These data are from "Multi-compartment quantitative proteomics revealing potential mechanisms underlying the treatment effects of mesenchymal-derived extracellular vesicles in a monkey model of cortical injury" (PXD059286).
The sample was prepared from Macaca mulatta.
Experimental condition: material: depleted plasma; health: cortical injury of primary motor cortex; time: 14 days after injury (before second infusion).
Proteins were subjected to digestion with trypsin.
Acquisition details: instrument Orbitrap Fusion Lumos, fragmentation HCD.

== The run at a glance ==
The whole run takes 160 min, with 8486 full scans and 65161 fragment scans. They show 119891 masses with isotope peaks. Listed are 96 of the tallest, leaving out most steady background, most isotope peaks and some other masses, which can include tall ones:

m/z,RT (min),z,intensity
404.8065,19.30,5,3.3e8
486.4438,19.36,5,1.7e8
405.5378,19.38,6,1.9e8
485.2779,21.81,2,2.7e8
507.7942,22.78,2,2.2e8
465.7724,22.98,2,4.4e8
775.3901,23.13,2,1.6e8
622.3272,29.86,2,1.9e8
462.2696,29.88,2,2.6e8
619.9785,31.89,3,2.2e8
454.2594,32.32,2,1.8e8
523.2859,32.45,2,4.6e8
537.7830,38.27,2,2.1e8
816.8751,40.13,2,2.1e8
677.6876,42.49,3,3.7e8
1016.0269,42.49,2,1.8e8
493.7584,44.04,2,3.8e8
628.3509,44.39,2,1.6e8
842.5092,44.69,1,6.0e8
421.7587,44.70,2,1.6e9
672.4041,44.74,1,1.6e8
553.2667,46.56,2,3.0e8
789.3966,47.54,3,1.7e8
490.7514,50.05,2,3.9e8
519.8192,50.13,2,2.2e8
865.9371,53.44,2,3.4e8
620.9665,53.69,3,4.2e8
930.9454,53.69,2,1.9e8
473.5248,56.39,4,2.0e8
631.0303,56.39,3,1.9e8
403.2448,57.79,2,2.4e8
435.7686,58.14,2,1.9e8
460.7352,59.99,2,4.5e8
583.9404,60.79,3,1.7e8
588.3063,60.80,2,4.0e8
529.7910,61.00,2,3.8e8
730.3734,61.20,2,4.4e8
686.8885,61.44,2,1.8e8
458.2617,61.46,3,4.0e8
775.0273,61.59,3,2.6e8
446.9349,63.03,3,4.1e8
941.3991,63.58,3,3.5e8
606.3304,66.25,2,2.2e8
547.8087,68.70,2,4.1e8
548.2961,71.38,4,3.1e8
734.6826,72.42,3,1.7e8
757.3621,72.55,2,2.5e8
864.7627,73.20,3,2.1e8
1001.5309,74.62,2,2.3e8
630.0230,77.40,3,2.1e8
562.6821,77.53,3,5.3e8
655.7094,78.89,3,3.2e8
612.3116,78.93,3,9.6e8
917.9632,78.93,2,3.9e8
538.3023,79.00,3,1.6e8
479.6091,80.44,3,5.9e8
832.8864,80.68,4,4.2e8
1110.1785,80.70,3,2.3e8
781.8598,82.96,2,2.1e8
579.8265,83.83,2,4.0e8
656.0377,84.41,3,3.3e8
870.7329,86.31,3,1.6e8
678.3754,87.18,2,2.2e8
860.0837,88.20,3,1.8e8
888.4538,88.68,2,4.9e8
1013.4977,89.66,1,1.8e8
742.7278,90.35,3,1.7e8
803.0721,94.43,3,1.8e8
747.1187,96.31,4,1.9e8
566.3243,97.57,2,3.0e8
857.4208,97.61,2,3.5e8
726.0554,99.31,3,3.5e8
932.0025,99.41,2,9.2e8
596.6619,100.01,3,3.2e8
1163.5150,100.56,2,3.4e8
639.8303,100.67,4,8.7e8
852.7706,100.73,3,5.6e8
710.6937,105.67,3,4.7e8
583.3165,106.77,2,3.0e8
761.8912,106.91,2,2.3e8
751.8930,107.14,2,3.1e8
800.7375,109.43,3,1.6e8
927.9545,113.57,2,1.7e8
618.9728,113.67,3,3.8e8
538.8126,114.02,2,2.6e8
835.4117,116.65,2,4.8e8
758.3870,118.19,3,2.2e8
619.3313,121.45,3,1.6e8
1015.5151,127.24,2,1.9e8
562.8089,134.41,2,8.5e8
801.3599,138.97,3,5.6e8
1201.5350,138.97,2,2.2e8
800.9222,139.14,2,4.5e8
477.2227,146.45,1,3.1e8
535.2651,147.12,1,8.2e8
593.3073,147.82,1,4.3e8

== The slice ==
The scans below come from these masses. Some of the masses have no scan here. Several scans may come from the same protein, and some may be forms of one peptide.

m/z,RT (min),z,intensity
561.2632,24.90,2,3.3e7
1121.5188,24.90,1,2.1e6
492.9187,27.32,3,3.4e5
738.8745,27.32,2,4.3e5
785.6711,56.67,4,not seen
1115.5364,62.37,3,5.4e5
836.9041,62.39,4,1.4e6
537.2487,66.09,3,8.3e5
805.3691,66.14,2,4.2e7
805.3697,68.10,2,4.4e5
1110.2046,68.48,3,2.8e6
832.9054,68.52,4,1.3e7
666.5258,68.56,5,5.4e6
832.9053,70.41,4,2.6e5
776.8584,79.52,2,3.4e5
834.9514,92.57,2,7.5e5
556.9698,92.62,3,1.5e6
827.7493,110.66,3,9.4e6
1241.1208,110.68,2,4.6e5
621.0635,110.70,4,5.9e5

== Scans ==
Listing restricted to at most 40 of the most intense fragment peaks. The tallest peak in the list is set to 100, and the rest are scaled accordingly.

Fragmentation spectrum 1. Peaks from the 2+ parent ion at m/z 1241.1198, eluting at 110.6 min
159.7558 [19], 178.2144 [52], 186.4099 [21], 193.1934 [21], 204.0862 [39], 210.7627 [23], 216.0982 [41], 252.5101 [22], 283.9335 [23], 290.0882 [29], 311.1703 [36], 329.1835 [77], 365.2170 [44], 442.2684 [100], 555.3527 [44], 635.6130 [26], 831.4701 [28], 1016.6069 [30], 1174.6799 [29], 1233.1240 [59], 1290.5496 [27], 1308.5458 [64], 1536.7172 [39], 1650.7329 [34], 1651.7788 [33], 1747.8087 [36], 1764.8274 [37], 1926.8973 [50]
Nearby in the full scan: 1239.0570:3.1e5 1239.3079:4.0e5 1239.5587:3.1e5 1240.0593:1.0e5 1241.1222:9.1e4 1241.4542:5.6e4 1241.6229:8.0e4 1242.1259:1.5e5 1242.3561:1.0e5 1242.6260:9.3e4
Best match: NTLIIYLDKVSHSEDDC(cam)IAFK, probability 90%
Labelled peaks:
  365.22 y3
  1308.55 y11
  1650.73 y14
  1926.90 y16
  216.10 b2
  329.18 b3
  442.27 b4
  555.35 b5
  1290.55 y11-H2O
  311.17 b3-H2O

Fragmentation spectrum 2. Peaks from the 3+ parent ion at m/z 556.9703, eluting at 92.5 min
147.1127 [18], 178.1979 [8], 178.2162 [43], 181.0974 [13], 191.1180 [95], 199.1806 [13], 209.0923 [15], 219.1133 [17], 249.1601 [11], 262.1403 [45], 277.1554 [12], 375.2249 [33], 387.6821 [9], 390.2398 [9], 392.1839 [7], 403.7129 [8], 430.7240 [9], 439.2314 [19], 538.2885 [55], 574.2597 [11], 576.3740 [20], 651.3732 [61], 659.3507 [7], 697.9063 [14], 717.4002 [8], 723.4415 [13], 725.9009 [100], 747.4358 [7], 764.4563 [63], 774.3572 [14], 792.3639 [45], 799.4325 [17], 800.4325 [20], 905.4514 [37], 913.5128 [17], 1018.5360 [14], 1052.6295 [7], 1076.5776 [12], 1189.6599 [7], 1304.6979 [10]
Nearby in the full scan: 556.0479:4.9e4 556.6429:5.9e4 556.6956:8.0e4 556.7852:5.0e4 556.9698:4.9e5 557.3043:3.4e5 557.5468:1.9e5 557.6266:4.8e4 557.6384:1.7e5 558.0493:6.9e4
Best match: AFSDRNTLIIYLDK, probability 99%
Labelled peaks:
  147.11 y1
  262.14 y2
  375.22 y3
  538.29 y4
  651.37 y5
  764.46 y6
  725.90 y12²⁺
  799.43 y13²⁺
  219.11 b2
  792.36 b7
  905.45 b8
  1018.54 b9
  747.44 y6-NH3
  774.36 b7-H2O
  387.68 b7-H2O²⁺
  191.12 a2
  249.16 internal IY-CO
  277.16 internal IY
  390.24 internal IIY
  392.18 internal YLD

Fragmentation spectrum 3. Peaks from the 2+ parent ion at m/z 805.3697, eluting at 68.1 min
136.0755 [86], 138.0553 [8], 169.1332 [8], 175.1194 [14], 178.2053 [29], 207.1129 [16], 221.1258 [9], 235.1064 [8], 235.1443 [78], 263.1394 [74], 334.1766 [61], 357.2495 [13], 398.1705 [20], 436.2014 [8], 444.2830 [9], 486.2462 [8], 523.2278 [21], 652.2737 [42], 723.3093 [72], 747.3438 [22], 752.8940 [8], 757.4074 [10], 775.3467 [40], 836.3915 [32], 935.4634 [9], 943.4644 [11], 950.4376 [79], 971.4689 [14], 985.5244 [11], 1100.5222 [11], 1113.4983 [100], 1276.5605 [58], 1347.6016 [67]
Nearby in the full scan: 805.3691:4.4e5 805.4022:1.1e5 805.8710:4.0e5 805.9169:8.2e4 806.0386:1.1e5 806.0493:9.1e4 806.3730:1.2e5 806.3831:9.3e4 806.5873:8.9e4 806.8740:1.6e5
Best match: VYAYYNLAESC(cam)TR, probability 99%
Labelled peaks:
  175.12 y1
  436.20 y3
  523.23 y4
  652.27 y5
  723.31 y6
  836.39 y7
  950.44 y8
  1113.50 y9
  1276.56 y10
  1347.60 y11
  263.14 b2
  334.18 b3
  235.14 a2
  207.11 internal YA-CO
  235.11 internal YA
  398.17 internal YAY
  136.08 Imm-Y

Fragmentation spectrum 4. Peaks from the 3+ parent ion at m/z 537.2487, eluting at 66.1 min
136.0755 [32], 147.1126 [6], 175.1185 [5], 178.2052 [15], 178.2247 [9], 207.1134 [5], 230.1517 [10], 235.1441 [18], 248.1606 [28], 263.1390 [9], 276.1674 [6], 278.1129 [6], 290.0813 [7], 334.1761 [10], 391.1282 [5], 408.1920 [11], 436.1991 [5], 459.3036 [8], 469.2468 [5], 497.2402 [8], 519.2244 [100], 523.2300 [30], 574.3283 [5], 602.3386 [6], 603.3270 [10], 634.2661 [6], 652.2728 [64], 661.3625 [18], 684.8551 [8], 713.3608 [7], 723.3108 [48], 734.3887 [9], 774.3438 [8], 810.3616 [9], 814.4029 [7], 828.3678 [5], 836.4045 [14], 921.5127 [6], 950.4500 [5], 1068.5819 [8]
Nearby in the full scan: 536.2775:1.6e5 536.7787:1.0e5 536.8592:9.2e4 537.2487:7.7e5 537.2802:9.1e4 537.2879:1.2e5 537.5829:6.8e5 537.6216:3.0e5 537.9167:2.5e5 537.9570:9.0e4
The same neutral mass as scan 3, at another charge, but 2 min earlier. Shared peaks include scan 3's b2, b3, y1, y3, y4, y5 and y6.
Best match: VYAYYNLAESC(cam)TR, probability 99%
Labelled peaks:
  175.12 y1
  276.17 y2
  436.20 y3
  523.23 y4
  652.27 y5
  723.31 y6
  263.14 b2
  334.18 b3
  497.24 b4
  774.34 b6
  634.27 y5-H2O
  235.14 a2
  469.25 a4
  278.11 internal YN
  136.08 Imm-Y
Apparently also in the isolation window: AAVYHFFISDGVRK, charge 3, m/z 537.29; its peaks: y1 147.11, y4 459.30, y5 574.33, y6 661.36, b7 836.40, y8 921.51, y9 1068.58

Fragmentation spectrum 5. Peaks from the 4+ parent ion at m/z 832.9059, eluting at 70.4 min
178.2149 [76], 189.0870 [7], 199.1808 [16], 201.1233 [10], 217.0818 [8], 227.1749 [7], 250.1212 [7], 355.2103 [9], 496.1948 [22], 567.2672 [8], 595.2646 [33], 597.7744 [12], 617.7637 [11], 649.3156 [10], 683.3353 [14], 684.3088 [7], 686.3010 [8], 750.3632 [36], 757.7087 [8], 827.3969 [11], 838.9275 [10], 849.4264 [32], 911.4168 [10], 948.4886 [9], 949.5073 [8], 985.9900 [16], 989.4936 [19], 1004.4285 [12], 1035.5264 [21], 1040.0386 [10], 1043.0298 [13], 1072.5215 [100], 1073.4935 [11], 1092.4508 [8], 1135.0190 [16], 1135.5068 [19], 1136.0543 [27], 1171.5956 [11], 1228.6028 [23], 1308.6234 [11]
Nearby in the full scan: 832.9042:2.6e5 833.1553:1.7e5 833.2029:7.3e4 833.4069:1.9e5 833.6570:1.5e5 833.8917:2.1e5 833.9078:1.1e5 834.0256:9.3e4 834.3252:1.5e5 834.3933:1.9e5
Best match: SEETKENEGFTVTAEGKGQGTLSVVTMYHAK, probability 90%
Labelled peaks:
  355.21 y3
  649.32 y5
  750.36 y6
  849.43 y7
  948.49 y8
  1035.53 y9
  838.93 y16²⁺
  989.49 y19²⁺
  217.08 b2
  1004.43 b9
  827.40 b24³⁺
  201.12 y2-NH3
  686.30 b6-H2O
  617.76 b11-H2O²⁺
  189.09 a2

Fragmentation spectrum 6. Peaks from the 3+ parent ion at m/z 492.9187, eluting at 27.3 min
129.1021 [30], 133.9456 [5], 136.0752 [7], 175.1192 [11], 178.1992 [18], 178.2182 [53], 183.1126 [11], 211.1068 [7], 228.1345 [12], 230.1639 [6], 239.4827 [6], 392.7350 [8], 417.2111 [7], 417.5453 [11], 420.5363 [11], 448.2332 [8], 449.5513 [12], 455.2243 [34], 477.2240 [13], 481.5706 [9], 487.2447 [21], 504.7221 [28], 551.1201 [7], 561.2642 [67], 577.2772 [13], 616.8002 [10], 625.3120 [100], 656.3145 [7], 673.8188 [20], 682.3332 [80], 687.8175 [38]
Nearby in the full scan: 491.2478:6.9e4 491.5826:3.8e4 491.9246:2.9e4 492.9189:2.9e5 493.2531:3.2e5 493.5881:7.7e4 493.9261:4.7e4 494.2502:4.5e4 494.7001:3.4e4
Best match: LNKLC(cam)RDELC(cam)R, probability 99%
Labelled peaks:
  175.12 y1
  448.23 y3
  577.28 y4
  504.72 y7²⁺
  561.26 y8²⁺
  625.31 y9²⁺
  417.21 y9³⁺
  682.33 y10²⁺
  455.22 y10³⁺
  228.13 b2
  616.80 y9-NH3²⁺
  673.82 y10-NH3²⁺
  211.11 b2-NH3
  487.24 p-NH3³⁺

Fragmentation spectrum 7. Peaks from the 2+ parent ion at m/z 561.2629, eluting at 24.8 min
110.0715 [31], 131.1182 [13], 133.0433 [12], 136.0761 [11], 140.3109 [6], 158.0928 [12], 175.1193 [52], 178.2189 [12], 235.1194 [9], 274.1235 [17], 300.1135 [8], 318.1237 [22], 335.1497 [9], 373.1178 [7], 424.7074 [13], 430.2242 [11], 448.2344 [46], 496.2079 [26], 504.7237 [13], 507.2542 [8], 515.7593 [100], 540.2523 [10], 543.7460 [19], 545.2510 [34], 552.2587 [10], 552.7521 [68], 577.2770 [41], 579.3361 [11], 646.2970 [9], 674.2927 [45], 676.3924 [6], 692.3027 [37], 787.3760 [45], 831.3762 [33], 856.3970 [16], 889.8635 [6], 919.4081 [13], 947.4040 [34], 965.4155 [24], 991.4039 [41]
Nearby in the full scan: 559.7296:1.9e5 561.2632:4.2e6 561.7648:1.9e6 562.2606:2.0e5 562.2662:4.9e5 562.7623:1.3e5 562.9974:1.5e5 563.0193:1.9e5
Compared with scan 6, this peptide measures about 355.22 Da lighter. The peaks in common include that scan's y1, y3, y4 and y7²⁺.
Best match: LC(cam)RDELC(cam)R, probability 99%
Labelled peaks:
  175.12 y1
  335.15 y2
  448.23 y3
  577.28 y4
  692.30 y5
  424.71 y6²⁺
  504.72 y7²⁺
  274.12 b2
  430.22 b3
  545.25 b4
  674.29 b5
  787.38 b6
  947.40 b7
  158.09 y1-NH3
  318.12 y2-NH3
  831.38 y6-NH3
  991.40 y7-NH3
  496.21 y7-NH3²⁺
  646.30 a5
  919.41 a7
  552.26 p-H2O²⁺
  552.75 p-NH3²⁺
  133.04 Imm-C(cam)

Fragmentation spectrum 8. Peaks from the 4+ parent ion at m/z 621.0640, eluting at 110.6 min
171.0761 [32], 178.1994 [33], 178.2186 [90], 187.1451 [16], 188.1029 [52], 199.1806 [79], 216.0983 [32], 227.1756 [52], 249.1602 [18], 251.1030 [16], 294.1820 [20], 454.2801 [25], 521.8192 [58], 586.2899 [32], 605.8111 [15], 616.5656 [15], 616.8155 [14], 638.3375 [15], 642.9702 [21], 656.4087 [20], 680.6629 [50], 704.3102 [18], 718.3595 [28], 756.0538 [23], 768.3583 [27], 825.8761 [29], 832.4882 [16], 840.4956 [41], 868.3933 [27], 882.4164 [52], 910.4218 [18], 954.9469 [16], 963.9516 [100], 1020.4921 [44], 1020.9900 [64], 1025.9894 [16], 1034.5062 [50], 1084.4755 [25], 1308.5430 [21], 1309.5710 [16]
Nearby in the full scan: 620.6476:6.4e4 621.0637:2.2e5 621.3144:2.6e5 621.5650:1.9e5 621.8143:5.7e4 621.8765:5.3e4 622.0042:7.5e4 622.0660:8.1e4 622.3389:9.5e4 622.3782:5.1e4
Best match: NTLIIYLDKVSHSEDDC(cam)IAFK, probability 99%
Labelled peaks:
  294.18 y2
  638.34 y5
  868.39 y7
  1308.54 y11
  704.31 y12²⁺
  768.36 y13²⁺
  825.88 y14²⁺
  882.42 y15²⁺
  963.95 y16²⁺
  642.97 y16³⁺
  1020.49 y17²⁺
  680.66 y17³⁺
  718.36 y18³⁺
  756.05 y19³⁺
  216.10 b2
  954.95 y16-H2O²⁺
  188.10 a2
  616.57 p-H2O⁴⁺
  199.18 internal LI-CO
  227.18 internal LI
  616.82 p-H2O⁴⁺ isotope
  1020.99 y17²⁺ isotope

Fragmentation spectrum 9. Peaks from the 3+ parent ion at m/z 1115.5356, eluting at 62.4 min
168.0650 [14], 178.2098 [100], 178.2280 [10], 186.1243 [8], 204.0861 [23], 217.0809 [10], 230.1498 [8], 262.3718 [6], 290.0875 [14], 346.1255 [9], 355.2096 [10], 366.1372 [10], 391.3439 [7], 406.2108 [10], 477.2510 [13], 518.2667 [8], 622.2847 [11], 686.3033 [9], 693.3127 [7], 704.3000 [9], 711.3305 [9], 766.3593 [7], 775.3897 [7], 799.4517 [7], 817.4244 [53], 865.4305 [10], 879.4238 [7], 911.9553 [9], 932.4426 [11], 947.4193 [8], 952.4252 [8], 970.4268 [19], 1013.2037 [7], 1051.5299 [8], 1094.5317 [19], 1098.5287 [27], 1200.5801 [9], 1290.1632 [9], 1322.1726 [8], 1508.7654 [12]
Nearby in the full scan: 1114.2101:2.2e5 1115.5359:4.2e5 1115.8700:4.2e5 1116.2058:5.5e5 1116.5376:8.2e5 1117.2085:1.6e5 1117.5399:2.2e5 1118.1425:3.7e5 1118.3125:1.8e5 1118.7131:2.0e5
Relative to scan 5, the neutral mass is about 15.99 Da heavier. Shared peaks include that scan's b2 and y3. Moved by the same mass: that scan's y6 to 766.36, y7 to 865.43, y9 to 1051.53.
Best match: SEETKENEGFTVTAEGKGQGTLSVVTM(ox)YHAK, probability 90%
Labelled peaks:
  355.21 y3
  518.27 y4
  766.36 y6
  865.43 y7
  1051.53 y9
  217.08 b2
  346.13 b3
  704.30 b6
  686.30 b6-H2O

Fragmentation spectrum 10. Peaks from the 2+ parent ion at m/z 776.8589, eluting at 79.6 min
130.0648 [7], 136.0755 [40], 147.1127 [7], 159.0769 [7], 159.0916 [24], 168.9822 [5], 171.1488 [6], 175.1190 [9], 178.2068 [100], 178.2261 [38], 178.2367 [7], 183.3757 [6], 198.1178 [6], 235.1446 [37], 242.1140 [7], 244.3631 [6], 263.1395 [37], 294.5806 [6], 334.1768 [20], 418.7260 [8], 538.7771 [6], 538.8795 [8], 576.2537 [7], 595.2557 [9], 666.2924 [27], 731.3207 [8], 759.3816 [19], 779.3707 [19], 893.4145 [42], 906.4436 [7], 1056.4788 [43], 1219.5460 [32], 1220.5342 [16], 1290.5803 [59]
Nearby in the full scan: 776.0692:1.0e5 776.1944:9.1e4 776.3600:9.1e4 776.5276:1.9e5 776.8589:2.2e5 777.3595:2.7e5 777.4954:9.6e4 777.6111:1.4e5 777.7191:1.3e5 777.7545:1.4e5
Relative to scan 4, the neutral mass is about 57.02 Da lighter. Shared peaks include scan 4's b2, b3 and y1. Moved by the same mass: scan 4's y5 to 595.26, y6 to 666.29.
Best match: VYAYYNLAESCTR, probability 99%
Labelled peaks:
  175.12 y1
  595.26 y5
  666.29 y6
  779.37 y7
  893.41 y8
  1056.48 y9
  1219.55 y10
  1290.58 y11
  263.14 b2
  334.18 b3
  235.14 a2
  136.08 Imm-Y

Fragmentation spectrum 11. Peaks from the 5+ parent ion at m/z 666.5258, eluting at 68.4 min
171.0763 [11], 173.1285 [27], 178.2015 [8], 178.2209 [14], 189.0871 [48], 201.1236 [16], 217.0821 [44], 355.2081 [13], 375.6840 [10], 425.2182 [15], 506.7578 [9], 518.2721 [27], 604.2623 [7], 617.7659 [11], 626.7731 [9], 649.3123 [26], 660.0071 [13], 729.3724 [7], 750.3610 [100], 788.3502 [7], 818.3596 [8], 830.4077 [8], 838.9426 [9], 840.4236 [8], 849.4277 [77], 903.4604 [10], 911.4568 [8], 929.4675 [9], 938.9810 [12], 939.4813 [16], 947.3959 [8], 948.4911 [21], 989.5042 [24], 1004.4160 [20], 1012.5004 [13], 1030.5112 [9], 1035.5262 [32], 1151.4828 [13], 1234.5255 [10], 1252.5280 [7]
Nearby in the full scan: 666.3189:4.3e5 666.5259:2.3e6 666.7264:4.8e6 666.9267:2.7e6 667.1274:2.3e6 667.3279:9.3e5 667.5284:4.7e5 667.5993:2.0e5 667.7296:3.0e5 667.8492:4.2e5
The same neutral mass as scan 5, in a different charge state, but 2 min earlier. The peaks in common include that scan's y3, y5, y6, y7, y8, y9, y16²⁺ and y19²⁺.
Best match: SEETKENEGFTVTAEGKGQGTLSVVTMYHAK, probability 99%
Labelled peaks:
  355.21 y3
  518.27 y4
  649.31 y5
  750.36 y6
  375.68 y6²⁺
  849.43 y7
  425.22 y7²⁺
  948.49 y8
  1035.53 y9
  838.94 y16²⁺
  903.46 y17²⁺
  938.98 y18²⁺
  989.50 y19²⁺
  660.01 y19³⁺
  217.08 b2
  818.36 b7
  947.40 b8
  1004.42 b9
  1151.48 b10
  1252.53 b11
  626.77 b11²⁺
  201.12 y2-NH3
  1234.53 b11-H2O
  617.77 b11-H2O²⁺
  189.09 a2
  939.48 y18²⁺ isotope

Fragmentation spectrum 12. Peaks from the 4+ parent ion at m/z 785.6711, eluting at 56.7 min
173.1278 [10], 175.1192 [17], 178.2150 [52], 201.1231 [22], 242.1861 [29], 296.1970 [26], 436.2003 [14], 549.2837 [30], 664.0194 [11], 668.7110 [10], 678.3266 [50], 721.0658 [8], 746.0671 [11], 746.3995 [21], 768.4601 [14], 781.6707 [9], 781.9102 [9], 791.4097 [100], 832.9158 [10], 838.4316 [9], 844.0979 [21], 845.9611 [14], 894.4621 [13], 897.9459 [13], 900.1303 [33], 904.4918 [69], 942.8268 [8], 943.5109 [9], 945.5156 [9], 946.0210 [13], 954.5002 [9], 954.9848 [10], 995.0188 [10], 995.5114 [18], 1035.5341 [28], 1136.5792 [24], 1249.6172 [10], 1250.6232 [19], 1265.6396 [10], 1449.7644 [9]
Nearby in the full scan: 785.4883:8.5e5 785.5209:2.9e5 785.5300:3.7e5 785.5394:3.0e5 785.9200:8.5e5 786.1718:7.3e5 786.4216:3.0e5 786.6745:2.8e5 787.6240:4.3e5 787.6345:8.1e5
Best match: VTIKPAPETEKRPQDAKNTMILEIC(cam)TR, probability 99%
Labelled peaks:
  175.12 y1
  436.20 y3
  549.28 y4
  678.33 y5
  791.41 y6
  904.49 y7
  1035.53 y8
  1136.58 y9
  1250.62 y10
  1449.76 y12
  1265.64 y21²⁺
  844.10 y21³⁺
  900.13 y23³⁺
  942.83 y24³⁺
  201.12 b2
  845.96 b15²⁺
  945.52 b17²⁺
  668.71 b18³⁺
  746.07 b20³⁺
  296.20 b3-H2O
  173.13 a2
  242.19 internal IK
  746.40 b20³⁺ isotope
  946.02 b17²⁺ isotope

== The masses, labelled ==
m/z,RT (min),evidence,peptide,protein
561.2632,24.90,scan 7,LC(cam)RDELC(cam)R,Complement C3 (H9EXI6)
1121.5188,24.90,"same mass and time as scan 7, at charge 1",LC(cam)RDELC(cam)R,Complement C3 (H9EXI6)
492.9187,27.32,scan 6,LNKLC(cam)RDELC(cam)R,Complement C3 (H9EXI6)
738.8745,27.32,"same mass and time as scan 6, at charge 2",LNKLC(cam)RDELC(cam)R,Complement C3 (H9EXI6)
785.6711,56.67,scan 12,VTIKPAPETEKRPQDAKNTMILEIC(cam)TR,Complement C3 (H9EXI6)
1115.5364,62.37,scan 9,SEETKENEGFTVTAEGKGQGTLSVVTM(ox)YHAK,Complement C3 (H9EXI6)
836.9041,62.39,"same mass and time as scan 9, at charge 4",SEETKENEGFTVTAEGKGQGTLSVVTM(ox)YHAK,Complement C3 (H9EXI6)
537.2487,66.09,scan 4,VYAYYNLAESC(cam)TR,Complement C3 (H9EXI6)
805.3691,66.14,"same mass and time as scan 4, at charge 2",VYAYYNLAESC(cam)TR,Complement C3 (H9EXI6)
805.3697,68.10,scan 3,VYAYYNLAESC(cam)TR,Complement C3 (H9EXI6)
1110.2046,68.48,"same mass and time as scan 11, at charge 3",SEETKENEGFTVTAEGKGQGTLSVVTMYHAK,Complement C3 (H9EXI6)
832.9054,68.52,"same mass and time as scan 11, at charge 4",SEETKENEGFTVTAEGKGQGTLSVVTMYHAK,Complement C3 (H9EXI6)
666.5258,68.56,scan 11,SEETKENEGFTVTAEGKGQGTLSVVTMYHAK,Complement C3 (H9EXI6)
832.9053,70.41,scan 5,SEETKENEGFTVTAEGKGQGTLSVVTMYHAK,Complement C3 (H9EXI6)
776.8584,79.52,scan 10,VYAYYNLAESCTR,Complement C3 (H9EXI6)
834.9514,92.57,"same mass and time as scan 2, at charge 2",AFSDRNTLIIYLDK,Complement C3 (H9EXI6)
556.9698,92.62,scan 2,AFSDRNTLIIYLDK,Complement C3 (H9EXI6)
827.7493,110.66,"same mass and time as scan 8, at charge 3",NTLIIYLDKVSHSEDDC(cam)IAFK,Complement C3 (H9EXI6)
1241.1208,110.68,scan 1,NTLIIYLDKVSHSEDDC(cam)IAFK,Complement C3 (H9EXI6)
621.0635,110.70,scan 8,NTLIIYLDKVSHSEDDC(cam)IAFK,Complement C3 (H9EXI6)

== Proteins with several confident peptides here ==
- Scans 1, 2, 3, 4, 5, 6, 7, 8, 9, 10, 11 and 12: 7 peptides of Complement C3 (C3, H9EXI6). These scans cover residues 1321-1351, 1365-1391, 1437-1462, 1479-1491 and 1502-1512 of its 1663 residues.